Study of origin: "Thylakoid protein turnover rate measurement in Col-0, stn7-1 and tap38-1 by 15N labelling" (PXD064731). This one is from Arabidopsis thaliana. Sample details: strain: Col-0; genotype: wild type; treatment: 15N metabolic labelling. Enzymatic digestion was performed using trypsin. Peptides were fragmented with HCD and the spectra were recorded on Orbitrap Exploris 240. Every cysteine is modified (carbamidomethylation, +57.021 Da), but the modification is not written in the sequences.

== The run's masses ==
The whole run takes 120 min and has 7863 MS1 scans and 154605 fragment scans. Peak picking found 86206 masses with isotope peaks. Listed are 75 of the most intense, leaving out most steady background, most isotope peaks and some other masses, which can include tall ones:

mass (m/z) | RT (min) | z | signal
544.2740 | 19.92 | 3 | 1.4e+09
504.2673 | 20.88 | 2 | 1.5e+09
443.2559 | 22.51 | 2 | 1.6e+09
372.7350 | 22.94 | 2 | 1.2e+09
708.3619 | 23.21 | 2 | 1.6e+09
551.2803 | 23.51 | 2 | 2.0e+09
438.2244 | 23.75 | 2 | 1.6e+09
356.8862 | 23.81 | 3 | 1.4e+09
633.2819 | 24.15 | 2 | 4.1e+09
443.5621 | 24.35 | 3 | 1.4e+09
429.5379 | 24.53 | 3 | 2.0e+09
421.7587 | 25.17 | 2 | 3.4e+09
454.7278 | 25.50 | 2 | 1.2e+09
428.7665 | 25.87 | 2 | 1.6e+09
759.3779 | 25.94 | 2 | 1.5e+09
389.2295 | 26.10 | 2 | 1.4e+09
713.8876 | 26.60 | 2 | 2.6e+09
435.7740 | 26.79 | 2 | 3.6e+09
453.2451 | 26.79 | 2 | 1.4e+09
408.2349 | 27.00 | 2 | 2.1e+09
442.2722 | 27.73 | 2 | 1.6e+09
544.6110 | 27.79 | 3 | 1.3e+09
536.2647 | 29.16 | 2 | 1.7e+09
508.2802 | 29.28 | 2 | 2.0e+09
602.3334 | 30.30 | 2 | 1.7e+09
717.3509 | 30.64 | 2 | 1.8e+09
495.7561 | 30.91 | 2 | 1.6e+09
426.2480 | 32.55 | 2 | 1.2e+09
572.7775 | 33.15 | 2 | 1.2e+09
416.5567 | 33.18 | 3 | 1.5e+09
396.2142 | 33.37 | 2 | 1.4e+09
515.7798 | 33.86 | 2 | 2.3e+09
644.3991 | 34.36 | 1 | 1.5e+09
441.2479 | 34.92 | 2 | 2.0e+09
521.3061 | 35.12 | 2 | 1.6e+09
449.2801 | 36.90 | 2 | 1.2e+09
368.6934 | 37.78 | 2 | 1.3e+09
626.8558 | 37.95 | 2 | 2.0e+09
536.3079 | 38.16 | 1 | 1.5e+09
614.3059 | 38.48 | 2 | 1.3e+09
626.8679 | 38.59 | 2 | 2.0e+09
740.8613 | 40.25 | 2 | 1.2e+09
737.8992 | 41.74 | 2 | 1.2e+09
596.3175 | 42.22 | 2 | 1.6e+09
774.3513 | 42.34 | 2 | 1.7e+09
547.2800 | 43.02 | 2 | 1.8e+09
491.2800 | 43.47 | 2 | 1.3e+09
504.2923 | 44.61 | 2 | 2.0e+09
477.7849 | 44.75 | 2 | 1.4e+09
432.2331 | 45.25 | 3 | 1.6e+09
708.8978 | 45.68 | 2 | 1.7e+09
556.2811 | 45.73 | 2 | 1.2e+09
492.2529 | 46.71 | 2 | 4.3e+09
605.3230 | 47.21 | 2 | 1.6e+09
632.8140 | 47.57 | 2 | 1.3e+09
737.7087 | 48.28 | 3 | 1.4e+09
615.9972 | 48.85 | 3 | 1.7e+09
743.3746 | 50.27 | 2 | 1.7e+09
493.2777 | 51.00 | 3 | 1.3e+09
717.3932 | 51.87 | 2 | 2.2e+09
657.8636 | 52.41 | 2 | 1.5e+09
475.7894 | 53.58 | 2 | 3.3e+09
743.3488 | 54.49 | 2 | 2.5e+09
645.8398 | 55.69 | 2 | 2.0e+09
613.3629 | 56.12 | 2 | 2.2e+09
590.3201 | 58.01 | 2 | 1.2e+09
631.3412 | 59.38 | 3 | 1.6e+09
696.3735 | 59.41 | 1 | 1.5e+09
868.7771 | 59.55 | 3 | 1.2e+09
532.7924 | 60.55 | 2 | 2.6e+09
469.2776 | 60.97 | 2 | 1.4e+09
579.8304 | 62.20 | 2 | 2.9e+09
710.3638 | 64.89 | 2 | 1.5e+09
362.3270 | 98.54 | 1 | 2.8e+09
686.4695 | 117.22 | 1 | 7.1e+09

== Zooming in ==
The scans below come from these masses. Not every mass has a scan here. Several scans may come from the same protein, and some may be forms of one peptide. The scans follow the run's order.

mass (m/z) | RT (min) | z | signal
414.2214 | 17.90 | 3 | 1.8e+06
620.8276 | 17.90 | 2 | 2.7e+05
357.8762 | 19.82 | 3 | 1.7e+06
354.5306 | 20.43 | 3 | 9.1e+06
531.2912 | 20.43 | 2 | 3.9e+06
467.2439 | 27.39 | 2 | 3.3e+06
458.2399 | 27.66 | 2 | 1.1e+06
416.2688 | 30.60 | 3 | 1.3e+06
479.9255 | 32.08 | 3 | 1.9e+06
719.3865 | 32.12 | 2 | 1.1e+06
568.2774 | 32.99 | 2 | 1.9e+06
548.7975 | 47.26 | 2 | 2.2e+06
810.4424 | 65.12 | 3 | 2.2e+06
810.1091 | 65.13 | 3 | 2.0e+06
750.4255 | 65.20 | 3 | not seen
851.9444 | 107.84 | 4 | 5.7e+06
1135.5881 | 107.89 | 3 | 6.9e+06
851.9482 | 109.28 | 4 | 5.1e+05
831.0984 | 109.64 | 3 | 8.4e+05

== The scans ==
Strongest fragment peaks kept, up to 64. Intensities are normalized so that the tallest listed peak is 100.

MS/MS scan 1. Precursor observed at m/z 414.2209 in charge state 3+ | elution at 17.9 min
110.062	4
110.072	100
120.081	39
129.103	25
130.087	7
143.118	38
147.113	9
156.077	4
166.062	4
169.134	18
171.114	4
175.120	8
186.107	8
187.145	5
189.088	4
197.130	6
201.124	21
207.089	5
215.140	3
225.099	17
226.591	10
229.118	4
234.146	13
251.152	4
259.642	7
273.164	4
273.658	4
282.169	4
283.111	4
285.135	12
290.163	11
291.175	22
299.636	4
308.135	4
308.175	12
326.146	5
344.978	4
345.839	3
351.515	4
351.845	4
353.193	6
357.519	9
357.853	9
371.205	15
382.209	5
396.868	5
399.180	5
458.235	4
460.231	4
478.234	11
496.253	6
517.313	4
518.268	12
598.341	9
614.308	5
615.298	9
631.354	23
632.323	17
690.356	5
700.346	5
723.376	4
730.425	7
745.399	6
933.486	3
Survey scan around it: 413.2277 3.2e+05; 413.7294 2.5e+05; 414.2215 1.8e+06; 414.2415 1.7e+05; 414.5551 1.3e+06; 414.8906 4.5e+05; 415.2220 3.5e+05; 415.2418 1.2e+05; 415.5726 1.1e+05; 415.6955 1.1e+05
Interpretation: GLHSTLNFHSK [0.99]
Source protein: Probable starch synthase 4, chloroplastic/amyloplastic (SS4, Q0WVX5)
Labelled peaks:
* 110.072 = imm(H)
* 120.081 = imm(F)
* 129.103 = y1-H2O
* 130.087 = y1-NH3
* 143.118 = a2
* 147.113 = y1
* 171.114 = b2
* 186.107 = y3++
* 187.145 = internal-TL-CO
* 189.088 = internal-ST
* 197.130 = internal-TL-H2O
* 207.089 = internal-HS-H2O
* 215.140 = internal-TL
* 225.099 = internal-HS
* 234.146 = y2
* 251.152 = internal-LH
* 259.642 = y4++
* 285.135 = internal-FH
* 290.163 = b3-H2O
* 308.135 = internal-HST-H2O
* 308.175 = b3
* 326.146 = internal-HST
* 353.193 = y3-H2O
* 357.519 = y9+++
* 357.853 = y9+++ iso1
* 371.205 = y3
* 399.180 = internal-NFH
* 458.235 = y8-H2O++
* 478.234 = b5-H2O
* 496.253 = b5
* 518.268 = y4
* 614.308 = y5-H2O
* 615.298 = y5-NH3
* 632.323 = y5
* 723.376 = b7
* 745.399 = y6
* 933.486 = y8

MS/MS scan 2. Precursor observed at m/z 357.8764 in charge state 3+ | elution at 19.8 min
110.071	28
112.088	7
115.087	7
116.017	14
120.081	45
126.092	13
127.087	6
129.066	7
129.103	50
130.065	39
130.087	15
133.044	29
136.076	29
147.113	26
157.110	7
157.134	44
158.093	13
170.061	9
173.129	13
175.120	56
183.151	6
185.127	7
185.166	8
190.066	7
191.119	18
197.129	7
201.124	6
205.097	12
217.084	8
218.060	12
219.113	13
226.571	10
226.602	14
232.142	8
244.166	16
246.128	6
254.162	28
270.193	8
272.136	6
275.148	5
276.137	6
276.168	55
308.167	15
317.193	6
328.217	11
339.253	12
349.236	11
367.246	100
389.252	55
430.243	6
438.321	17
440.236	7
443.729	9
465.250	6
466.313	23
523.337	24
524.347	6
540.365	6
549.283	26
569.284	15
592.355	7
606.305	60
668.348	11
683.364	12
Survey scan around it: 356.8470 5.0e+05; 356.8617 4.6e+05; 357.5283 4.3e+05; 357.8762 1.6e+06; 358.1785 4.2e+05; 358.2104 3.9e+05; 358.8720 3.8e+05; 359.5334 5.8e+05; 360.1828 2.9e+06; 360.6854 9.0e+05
Interpretation: RPLVGCITR [0.99]
Source protein: Probable starch synthase 4, chloroplastic/amyloplastic (SS4, Q0WVX5)
Labelled peaks:
* 112.088 = imm(R-NH3)
* 133.044 = imm(C(cam))
* 157.110 = y1-H2O
* 158.093 = y1-NH3
* 175.120 = y1
* 190.066 = internal-GC-CO
* 218.060 = internal-GC
* 254.162 = b2
* 275.148 = y4++
* 276.168 = y2
* 339.253 = a3
* 349.236 = b3-H2O
* 367.246 = b3
* 389.252 = y3
* 438.321 = a4
* 466.313 = b4
* 523.337 = b5
* 549.283 = y4
* 606.305 = y5
* 683.364 = b6

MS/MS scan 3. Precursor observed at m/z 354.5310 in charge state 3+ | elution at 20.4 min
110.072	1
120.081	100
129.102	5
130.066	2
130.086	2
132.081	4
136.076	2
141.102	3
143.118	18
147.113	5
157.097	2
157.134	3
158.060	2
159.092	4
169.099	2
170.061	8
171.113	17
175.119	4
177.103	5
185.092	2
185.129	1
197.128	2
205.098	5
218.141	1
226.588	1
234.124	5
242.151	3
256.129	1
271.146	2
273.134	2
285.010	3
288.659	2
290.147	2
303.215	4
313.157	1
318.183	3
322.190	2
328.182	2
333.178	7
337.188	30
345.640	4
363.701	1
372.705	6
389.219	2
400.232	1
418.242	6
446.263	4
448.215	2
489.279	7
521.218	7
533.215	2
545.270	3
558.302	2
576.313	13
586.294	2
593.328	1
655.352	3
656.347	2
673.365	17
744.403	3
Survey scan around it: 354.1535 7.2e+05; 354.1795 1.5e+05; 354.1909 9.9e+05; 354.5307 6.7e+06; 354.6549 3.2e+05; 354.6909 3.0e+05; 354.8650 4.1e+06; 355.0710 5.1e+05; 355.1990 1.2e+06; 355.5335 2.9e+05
Interpretation: FGLAPSAN[Deamidated]RK [0.98]
Source protein: Photosystem I reaction center subunit psaK, chloroplastic (PSAK, Q9SUI5)
Labelled peaks:
* 120.081 = imm(F)
* 129.102 = y1-H2O
* 130.086 = y1-NH3
* 141.102 = internal-AP-CO
* 143.118 = internal-GL-CO
* 147.113 = y1
* 157.097 = internal-PS-CO
* 157.134 = internal-LA-CO
* 169.099 = internal-AP
* 171.113 = internal-GL
* 177.103 = a2
* 185.092 = internal-PS
* 185.129 = internal-LA
* 205.098 = b2
* 242.151 = internal-GLA
* 256.129 = internal-APS
* 288.659 = y5++
* 303.215 = y2
* 318.183 = b3
* 328.182 = y6-H2O++
* 337.188 = y6++
* 363.701 = y7-H2O++
* 372.705 = y7++
* 389.219 = b4
* 400.232 = y3-H2O
* 418.242 = y3
* 489.279 = y4
* 558.302 = y5-H2O
* 576.313 = y5
* 655.352 = y6-H2O
* 673.365 = y6
* 744.403 = y7

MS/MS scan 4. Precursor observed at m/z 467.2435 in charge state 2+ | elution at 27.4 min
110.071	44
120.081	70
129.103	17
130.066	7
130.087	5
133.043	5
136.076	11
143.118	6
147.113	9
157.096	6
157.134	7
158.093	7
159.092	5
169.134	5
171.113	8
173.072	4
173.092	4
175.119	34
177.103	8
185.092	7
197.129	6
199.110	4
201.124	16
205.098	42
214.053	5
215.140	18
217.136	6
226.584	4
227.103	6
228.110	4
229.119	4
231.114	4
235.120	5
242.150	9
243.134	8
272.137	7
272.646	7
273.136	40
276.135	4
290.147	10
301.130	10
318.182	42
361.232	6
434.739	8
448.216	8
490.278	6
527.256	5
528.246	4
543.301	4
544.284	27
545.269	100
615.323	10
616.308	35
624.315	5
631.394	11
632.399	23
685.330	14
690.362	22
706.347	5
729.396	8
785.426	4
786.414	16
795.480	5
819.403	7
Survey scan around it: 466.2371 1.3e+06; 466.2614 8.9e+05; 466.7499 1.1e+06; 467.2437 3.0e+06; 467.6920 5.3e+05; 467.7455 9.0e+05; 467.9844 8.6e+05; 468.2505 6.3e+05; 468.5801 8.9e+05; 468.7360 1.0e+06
Compared with scan 3, the neutral mass is about 128.10 Da lighter. The peaks in common include that scan's b2 and b3. Shifted by that mass, divided by the ion's charge: scan 3's y2 to 175.119 (y1 here), y3 to 290.147 (y2 here), y5 to 448.216 (y4 here), y6 to 545.269 (y5 here), y6++ to 273.136 (y5++ here).
Interpretation: FGLAPSAN[Deamidated]R [0.98]
Source protein: Photosystem I reaction center subunit psaK, chloroplastic (PSAK, Q9SUI5)
Labelled peaks:
* 120.081 = imm(F)
* 143.118 = internal-GL-CO
* 157.096 = internal-PS-CO
* 158.093 = y1-NH3
* 171.113 = internal-GL
* 175.119 = y1
* 177.103 = a2
* 185.092 = internal-PS
* 205.098 = b2
* 242.150 = internal-GLA
* 272.137 = y2-H2O
* 273.136 = y5++
* 290.147 = y2
* 318.182 = b3
* 448.216 = y4
* 527.256 = y5-H2O
* 528.246 = y5-NH3
* 545.269 = y5
* 616.308 = y6
* 729.396 = y7
* 786.414 = y8

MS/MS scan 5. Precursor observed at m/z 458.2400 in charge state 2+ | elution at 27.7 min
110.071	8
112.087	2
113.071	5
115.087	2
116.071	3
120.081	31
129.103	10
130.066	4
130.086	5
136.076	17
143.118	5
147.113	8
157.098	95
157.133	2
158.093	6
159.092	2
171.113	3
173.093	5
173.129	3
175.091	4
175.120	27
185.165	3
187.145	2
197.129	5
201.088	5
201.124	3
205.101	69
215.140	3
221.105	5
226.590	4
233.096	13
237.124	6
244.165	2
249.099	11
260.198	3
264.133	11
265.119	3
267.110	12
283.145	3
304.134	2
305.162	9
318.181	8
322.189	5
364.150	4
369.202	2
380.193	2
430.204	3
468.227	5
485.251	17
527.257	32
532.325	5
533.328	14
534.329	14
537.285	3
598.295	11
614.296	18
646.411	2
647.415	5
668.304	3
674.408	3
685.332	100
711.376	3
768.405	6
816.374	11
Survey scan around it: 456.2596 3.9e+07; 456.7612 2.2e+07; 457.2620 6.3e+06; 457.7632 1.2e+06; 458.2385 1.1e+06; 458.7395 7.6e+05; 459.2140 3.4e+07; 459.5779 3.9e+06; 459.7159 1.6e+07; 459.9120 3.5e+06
Compared with scan 4, this peptide measures about 18.01 Da lighter. The peaks in common include that scan's b2, b3 and y1. Shifted by that mass, divided by the ion's charge: that scan's y4 to 430.204, y5 to 527.257, y5++ to 264.133, y6 to 598.295, y7 to 711.376.
Interpretation: FGLAPSAN[Ammonia-loss]R [0.70]
Source protein: Photosystem I reaction center subunit psaK, chloroplastic (PSAK, Q9SUI5), if the peptide is right
Labelled peaks:
* 112.087 = imm(R-NH3)
* 120.081 = imm(F)
* 158.093 = y1-NH3
* 175.120 = y1
* 205.101 = b2
* 264.133 = y5++
* 318.181 = b3
* 430.204 = y4
* 527.257 = y5
* 598.295 = y6
* 711.376 = y7
* 768.405 = y8

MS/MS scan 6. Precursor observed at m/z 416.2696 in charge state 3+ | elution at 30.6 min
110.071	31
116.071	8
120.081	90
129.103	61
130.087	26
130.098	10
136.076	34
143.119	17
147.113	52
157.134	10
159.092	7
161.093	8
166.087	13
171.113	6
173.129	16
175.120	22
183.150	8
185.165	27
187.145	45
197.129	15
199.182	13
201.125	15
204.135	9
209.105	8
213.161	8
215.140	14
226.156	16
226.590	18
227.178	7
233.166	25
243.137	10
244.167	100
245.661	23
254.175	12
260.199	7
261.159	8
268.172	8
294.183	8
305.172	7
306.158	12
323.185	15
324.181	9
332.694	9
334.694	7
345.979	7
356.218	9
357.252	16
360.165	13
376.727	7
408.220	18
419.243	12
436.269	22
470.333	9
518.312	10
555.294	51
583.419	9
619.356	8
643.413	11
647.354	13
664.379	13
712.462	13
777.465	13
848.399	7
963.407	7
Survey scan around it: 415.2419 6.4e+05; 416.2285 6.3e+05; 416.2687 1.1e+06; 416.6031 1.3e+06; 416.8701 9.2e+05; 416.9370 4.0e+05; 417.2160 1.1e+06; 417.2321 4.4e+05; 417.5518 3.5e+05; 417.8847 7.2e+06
Interpretation: KGHLVEIILPK [0.99]
Source protein: Probable starch synthase 4, chloroplastic/amyloplastic (SS4, Q0WVX5)
Labelled peaks:
* 110.071 = imm(H)
* 129.103 = y1-H2O
* 130.087 = y1-NH3
* 147.113 = y1
* 226.156 = y2-H2O
* 244.167 = y2
* 268.172 = b5++
* 305.172 = b3-H2O
* 306.158 = b3-NH3
* 323.185 = b3
* 324.181 = b6-NH3++
* 332.694 = b6++
* 356.218 = internal-EII
* 357.252 = y3
* 419.243 = b4-NH3
* 436.269 = b4
* 470.333 = y4
* 518.312 = b5-NH3
* 583.419 = y5
* 647.354 = b6-NH3
* 664.379 = b6
* 712.462 = y6
* 777.465 = b7

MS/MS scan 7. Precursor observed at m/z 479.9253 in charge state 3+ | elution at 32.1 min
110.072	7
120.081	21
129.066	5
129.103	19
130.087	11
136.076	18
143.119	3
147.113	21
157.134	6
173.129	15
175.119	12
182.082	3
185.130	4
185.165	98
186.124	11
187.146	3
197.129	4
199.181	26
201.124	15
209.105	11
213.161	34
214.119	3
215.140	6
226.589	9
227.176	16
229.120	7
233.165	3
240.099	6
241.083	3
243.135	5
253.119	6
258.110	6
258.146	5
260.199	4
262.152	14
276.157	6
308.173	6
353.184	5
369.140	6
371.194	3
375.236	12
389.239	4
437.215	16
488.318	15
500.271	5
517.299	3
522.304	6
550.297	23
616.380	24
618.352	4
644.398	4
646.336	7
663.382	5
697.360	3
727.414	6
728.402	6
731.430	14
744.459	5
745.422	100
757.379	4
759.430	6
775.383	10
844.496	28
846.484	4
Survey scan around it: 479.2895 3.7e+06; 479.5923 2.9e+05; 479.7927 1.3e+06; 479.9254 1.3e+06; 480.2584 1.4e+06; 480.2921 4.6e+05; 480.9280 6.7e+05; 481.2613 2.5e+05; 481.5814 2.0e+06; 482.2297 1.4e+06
Interpretation: AHVELLEEQLEK [0.99]
Source protein: Probable starch synthase 4, chloroplastic/amyloplastic (SS4, Q0WVX5)
Labelled peaks:
* 110.072 = imm(H)
* 129.103 = y1-H2O
* 130.087 = y1-NH3
* 147.113 = y1
* 209.105 = b2
* 258.146 = y2-H2O
* 276.157 = y2
* 308.173 = b3
* 389.239 = y3
* 437.215 = b4
* 500.271 = y4-NH3
* 517.299 = y4
* 522.304 = a5
* 550.297 = b5
* 646.336 = y5
* 663.382 = b6
* 757.379 = y6-H2O
* 775.383 = y6

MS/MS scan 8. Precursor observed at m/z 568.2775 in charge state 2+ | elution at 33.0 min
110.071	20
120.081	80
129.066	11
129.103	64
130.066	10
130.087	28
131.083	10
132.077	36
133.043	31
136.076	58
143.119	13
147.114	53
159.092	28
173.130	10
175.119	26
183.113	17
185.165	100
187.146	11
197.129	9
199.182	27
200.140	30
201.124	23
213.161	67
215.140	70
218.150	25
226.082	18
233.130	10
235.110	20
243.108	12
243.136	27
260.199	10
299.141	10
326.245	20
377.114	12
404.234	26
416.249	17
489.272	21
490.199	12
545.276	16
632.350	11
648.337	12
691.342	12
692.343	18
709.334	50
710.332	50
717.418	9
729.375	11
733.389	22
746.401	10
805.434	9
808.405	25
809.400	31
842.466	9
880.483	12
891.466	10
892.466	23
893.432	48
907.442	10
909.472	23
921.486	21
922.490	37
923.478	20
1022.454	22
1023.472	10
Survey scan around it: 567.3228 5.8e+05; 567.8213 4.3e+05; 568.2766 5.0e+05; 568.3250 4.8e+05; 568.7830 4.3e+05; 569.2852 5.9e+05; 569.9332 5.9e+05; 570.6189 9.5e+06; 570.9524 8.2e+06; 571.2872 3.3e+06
Interpretation: IECTDLWAK [0.99]
Source protein: Probable starch synthase 4, chloroplastic/amyloplastic (SS4, Q0WVX5)
Labelled peaks:
* 129.103 = y1-H2O
* 130.087 = y1-NH3
* 133.043 = imm(C(cam))
* 147.114 = y1
* 159.092 = imm(W)
* 200.140 = y2-H2O
* 201.124 = y2-NH3
* 215.140 = a2
* 218.150 = y2
* 243.136 = b2
* 377.114 = internal-CTD
* 404.234 = y3
* 490.199 = internal-CTDL
* 632.350 = y5
* 733.389 = y6
* 893.432 = y7
* 1022.454 = y8
Apparently also in the isolation window: LVLVGSTGTMR [z=2] - y1 175.119, b2 213.161, b3 326.245, y7 709.334, y8 808.405, y9 921.486

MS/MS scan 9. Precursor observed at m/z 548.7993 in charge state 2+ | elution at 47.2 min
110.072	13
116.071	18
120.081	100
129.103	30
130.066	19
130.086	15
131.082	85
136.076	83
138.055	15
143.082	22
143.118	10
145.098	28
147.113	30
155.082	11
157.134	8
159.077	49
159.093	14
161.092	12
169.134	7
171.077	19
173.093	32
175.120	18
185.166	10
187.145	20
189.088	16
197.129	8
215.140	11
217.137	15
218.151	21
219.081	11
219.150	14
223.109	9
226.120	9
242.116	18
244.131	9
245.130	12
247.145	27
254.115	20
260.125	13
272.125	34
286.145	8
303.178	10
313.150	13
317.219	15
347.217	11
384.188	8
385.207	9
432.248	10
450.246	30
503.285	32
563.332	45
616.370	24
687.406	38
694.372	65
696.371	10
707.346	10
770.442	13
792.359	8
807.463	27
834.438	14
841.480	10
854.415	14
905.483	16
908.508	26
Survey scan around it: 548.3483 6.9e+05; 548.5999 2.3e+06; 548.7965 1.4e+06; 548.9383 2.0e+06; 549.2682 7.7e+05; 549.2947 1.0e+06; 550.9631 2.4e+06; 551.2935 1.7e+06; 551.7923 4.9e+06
Interpretation: STTLMLFAGR [0.99]
Source protein: Photosystem I reaction center subunit psaK, chloroplastic (PSAK, Q9SUI5)
Labelled peaks:
* 120.081 = imm(F)
* 161.092 = a2
* 171.077 = b2-H2O
* 175.120 = y1
* 189.088 = b2
* 272.125 = b3-H2O
* 303.178 = y3
* 385.207 = b4-H2O
* 450.246 = y4
* 563.332 = y5
* 694.372 = y6
* 807.463 = y7
* 908.508 = y8

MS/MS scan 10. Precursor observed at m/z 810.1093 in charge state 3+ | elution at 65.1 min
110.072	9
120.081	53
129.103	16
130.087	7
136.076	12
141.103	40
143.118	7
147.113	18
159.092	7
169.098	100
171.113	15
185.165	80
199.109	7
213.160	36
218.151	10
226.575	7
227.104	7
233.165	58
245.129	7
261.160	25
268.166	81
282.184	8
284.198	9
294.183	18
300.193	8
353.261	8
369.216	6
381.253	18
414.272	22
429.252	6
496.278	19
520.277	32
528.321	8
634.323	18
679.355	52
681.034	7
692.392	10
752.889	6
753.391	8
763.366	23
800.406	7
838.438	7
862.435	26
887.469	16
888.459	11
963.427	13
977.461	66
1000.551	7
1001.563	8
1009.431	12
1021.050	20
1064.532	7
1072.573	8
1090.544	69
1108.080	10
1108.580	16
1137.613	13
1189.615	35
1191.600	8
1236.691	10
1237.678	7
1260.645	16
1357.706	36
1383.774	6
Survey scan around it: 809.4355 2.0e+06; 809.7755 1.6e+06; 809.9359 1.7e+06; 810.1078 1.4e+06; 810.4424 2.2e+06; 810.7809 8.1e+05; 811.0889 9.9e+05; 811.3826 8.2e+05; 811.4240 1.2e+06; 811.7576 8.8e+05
Interpretation: LVSSPTSSGLYVVHIAAEMAPVAK as its M+1 isotope [0.90]
Source protein: Probable starch synthase 4, chloroplastic/amyloplastic (SS4, Q0WVX5)
Labelled peaks:
* 110.072 = imm(H)
* 129.103 = y1-H2O
* 130.087 = y1-NH3
* 136.076 = imm(Y)
* 147.113 = y1
* 185.165 = a2
* 213.160 = b2
* 218.151 = y2
* 268.166 = internal-APV
* 282.184 = b3-H2O
* 300.193 = b3
* 369.216 = b4-H2O
* 414.272 = y4
* 887.469 = y9
* 1000.551 = y10
* 1001.563 = y10 iso1
* 1021.050 = y20++
* 1108.080 = y22++
* 1108.580 = y22++ iso1
* 1137.613 = y11
* 1236.691 = y12

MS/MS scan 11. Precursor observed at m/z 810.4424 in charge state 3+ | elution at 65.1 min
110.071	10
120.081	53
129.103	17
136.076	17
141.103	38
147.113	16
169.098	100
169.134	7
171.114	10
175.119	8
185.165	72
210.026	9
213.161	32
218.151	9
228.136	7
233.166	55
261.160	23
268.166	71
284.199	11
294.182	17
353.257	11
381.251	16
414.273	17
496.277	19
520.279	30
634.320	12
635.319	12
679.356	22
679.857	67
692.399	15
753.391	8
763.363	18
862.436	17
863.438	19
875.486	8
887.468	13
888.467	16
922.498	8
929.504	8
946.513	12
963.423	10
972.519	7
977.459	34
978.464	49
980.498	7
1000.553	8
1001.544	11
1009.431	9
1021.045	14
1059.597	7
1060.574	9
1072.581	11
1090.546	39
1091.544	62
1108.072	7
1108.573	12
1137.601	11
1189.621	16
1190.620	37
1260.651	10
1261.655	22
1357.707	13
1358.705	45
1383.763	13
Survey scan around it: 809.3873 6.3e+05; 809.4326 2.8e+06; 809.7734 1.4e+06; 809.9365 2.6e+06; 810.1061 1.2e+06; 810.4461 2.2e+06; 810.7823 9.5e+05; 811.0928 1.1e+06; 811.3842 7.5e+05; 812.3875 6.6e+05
Interpretation: LVSSPTSSGLYVVHIAAEMAPVAK as its M+2 isotope [0.90]
Source protein: Probable starch synthase 4, chloroplastic/amyloplastic (SS4, Q0WVX5)
Labelled peaks:
* 110.071 = imm(H)
* 129.103 = y1-H2O
* 136.076 = imm(Y)
* 147.113 = y1
* 185.165 = a2
* 213.161 = b2
* 218.151 = y2
* 414.273 = y4
* 887.468 = y9
* 888.467 = y9 iso1
* 929.504 = b10
* 972.519 = y19++
* 1000.553 = y10
* 1021.045 = y20++
* 1108.072 = y22++
* 1108.573 = y22++ iso1

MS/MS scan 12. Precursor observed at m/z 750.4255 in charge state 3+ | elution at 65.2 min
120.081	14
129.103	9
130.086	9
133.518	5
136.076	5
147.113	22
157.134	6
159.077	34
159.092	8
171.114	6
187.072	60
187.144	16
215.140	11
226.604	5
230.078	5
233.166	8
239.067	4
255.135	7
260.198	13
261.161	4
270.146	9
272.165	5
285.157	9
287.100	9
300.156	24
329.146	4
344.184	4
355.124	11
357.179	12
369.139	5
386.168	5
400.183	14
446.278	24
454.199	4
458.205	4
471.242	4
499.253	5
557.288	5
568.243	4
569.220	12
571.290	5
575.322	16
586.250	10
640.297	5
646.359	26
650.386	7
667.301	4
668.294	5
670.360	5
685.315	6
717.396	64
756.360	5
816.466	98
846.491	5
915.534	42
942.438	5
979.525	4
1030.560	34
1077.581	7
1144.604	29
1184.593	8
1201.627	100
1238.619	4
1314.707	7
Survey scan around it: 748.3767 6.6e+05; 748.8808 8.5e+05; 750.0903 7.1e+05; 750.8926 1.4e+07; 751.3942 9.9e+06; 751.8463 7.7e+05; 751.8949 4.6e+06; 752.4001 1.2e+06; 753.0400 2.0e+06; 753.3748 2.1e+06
Interpretation: LANVGIMKHQELVVSLPCLK [0.80]
Labelled peaks:
* 129.103 = y1-H2O
* 130.086 = y1-NH3
* 147.113 = y1
* 157.134 = a2
* 260.198 = y2
* 285.157 = internal-ANV
* 458.205 = internal-SLPC
* 717.396 = y6
* 816.466 = y7
* 915.534 = y8

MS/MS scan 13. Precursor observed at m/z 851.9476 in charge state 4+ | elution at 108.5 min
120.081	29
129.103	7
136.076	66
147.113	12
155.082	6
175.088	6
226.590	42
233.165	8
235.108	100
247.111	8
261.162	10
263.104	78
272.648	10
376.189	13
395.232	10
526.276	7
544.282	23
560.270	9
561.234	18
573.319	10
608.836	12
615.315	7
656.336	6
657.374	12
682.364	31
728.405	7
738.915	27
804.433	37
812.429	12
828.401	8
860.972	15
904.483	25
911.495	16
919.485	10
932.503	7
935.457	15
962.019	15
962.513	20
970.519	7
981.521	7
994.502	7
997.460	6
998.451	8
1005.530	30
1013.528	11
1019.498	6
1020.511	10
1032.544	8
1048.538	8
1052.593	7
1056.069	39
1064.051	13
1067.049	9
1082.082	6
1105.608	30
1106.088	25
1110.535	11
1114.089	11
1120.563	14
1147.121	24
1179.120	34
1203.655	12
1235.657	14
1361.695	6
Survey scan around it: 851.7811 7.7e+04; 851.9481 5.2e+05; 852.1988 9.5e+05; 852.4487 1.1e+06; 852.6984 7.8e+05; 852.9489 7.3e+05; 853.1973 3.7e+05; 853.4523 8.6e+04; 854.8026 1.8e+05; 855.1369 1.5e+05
Interpretation: DFIGSSTNLIM[Oxidation]VTSTTLMLFAGRFGLAPSANR [0.99]
Source protein: Photosystem I reaction center subunit psaK, chloroplastic (PSAK, Q9SUI5)
Labelled peaks:
* 120.081 = imm(F)
* 233.165 = internal-FI-CO
* 235.108 = a2
* 247.111 = internal-M[Oxidation]V
* 261.162 = internal-FI
* 263.104 = b2
* 272.648 = y5++
* 376.189 = b3
* 526.276 = y5-H2O
* 544.282 = y5
* 573.319 = y11++
* 608.836 = y12++
* 615.315 = y6
* 682.364 = y13++
* 728.405 = y7
* 738.915 = y14++
* 804.433 = y15++
* 860.972 = y16++
* 911.495 = y17++
* 932.503 = y9
* 935.457 = b9
* 962.019 = y18++
* 962.513 = y27+++
* 1005.530 = y19++
* 1048.538 = b10
* 1056.069 = y20++
* 1105.608 = y21++
* 1147.121 = y22-CH4SO++
* 1179.120 = y22++
* 1203.655 = y23-CH4SO++
* 1235.657 = y23++

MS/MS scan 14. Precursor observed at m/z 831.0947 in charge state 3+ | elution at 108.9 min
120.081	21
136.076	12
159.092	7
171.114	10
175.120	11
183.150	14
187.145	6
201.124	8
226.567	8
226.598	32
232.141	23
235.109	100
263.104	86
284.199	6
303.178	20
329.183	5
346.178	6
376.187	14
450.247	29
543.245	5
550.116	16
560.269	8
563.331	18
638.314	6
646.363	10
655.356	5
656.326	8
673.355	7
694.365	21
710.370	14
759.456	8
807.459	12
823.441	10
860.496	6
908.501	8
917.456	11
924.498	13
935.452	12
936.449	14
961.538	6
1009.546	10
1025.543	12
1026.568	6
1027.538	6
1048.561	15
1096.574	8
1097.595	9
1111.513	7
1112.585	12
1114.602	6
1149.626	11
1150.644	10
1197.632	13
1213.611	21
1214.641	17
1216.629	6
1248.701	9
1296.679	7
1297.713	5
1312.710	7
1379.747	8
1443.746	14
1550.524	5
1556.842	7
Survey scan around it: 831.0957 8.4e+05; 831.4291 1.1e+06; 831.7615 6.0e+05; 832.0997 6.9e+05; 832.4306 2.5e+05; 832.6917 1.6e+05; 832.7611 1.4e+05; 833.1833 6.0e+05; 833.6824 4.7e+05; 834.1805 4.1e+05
Against scan 13, this peptide measures about 913.50 Da lighter. The peaks in common include that scan's b2, b3 and b9.
Interpretation: DFIGSSTNLIMVTSTTLM[Oxidation]LFAGR [0.90]; alternatively DFIGSSTNLIM[Oxidation]VTSTTLMLFAGR [0.05]
Source protein: Photosystem I reaction center subunit psaK, chloroplastic (PSAK, Q9SUI5)
Labelled peaks, taking the likeliest candidate:
* 120.081 = imm(F)
* 171.114 = internal-IG
* 175.120 = y1
* 201.124 = internal-VT
* 232.141 = y2
* 235.109 = a2
* 263.104 = b2
* 303.178 = y3
* 329.183 = internal-TNL
* 376.187 = b3
* 450.247 = y4
* 563.331 = y5
* 710.370 = y6
* 759.456 = y7-CH4SO
* 823.441 = y7
* 924.498 = y8
* 935.452 = b9
* 936.449 = b9 iso1
* 1025.543 = y9
* 1112.585 = y10
* 1149.626 = y11-CH4SO
* 1213.611 = y11
* 1248.701 = y12-CH4SO
* 1312.710 = y12
* 1379.747 = y13-CH4SO
* 1443.746 = y13
* 1556.842 = y14

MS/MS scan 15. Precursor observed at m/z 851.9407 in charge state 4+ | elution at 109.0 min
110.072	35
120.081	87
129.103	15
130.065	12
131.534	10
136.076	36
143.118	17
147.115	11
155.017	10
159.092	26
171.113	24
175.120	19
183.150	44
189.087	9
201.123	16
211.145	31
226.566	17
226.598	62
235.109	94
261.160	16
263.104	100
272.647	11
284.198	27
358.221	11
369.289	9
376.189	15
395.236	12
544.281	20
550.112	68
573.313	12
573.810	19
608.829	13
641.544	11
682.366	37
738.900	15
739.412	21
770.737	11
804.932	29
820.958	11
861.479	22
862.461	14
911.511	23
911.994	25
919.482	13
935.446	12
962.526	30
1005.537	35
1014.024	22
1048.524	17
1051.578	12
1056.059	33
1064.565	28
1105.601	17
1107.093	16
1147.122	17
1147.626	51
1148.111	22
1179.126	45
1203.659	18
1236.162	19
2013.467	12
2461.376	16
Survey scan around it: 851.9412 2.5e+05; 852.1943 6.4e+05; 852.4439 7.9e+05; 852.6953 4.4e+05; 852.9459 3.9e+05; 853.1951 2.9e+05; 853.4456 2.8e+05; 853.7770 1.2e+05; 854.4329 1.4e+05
The same precursor as scan 13 and at about the same time. Recurring here: that scan's y12++, y13++, y14++, y17++, y19++, y20++, y21++ and y22++.
Interpretation: DFIGSSTNLIM[Oxidation]VTSTTLMLFAGRFGLAPSANR [0.90]
Source protein: Photosystem I reaction center subunit psaK, chloroplastic (PSAK, Q9SUI5)
Labelled peaks:
* 120.081 = imm(F)
* 175.120 = y1
* 235.109 = a2
* 263.104 = b2
* 272.647 = y5++
* 376.189 = b3
* 544.281 = y5
* 573.313 = y11++
* 608.829 = y12++
* 682.366 = y13++
* 738.900 = y14++
* 911.511 = y17++
* 935.446 = b9
* 1005.537 = y19++
* 1048.524 = b10
* 1056.059 = y20++
* 1105.601 = y21++
* 1179.126 = y22++

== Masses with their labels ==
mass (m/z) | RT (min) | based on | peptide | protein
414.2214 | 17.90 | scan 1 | GLHSTLNFHSK | SS4
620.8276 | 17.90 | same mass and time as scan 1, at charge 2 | GLHSTLNFHSK | SS4
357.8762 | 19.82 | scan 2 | RPLVGCITR | SS4
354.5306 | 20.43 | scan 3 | FGLAPSAN[Deamidated]RK | PSAK
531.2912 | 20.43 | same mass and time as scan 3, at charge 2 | FGLAPSAN[Deamidated]RK | PSAK
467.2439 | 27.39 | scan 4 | FGLAPSAN[Deamidated]R | PSAK
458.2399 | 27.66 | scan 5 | FGLAPSAN[Ammonia-loss]R (uncertain) | PSAK, if the peptide is right
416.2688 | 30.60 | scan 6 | KGHLVEIILPK | SS4
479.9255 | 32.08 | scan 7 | AHVELLEEQLEK | SS4
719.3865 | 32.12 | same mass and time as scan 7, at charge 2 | AHVELLEEQLEK | SS4
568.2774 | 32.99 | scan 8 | IECTDLWAK | SS4
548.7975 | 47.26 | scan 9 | STTLMLFAGR | PSAK
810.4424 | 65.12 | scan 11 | LVSSPTSSGLYVVHIAAEMAPVAK as its M+2 isotope | SS4
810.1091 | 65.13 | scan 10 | LVSSPTSSGLYVVHIAAEMAPVAK as its M+1 isotope | SS4
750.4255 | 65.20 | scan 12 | LANVGIMKHQELVVSLPCLK (uncertain) | -
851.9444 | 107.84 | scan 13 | DFIGSSTNLIM[Oxidation]VTSTTLMLFAGRFGLAPSANR | PSAK
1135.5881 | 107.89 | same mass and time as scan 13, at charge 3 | DFIGSSTNLIM[Oxidation]VTSTTLMLFAGRFGLAPSANR | PSAK
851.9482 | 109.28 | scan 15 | DFIGSSTNLIM[Oxidation]VTSTTLMLFAGRFGLAPSANR | PSAK
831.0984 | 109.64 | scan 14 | DFIGSSTNLIMVTSTTLM[Oxidation]LFAGR (site uncertain) | PSAK

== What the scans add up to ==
- Scans 1, 2, 6, 7, 8, 10 and 11: 6 peptides of Probable starch synthase 4, chloroplastic/amyloplastic (SS4, Q0WVX5). These scans cover residues 249-260, 349-357, 533-556, 574-584, 777-787 and 841-849 of its 1040 residues.
- Scans 3, 4, 9, 13, 14 and 15: 5 peptides of Photosystem I reaction center subunit psaK, chloroplastic (PSAK, Q9SUI5). These scans cover residues 47-79 of its 130 residues. Scan 5 may belong here too.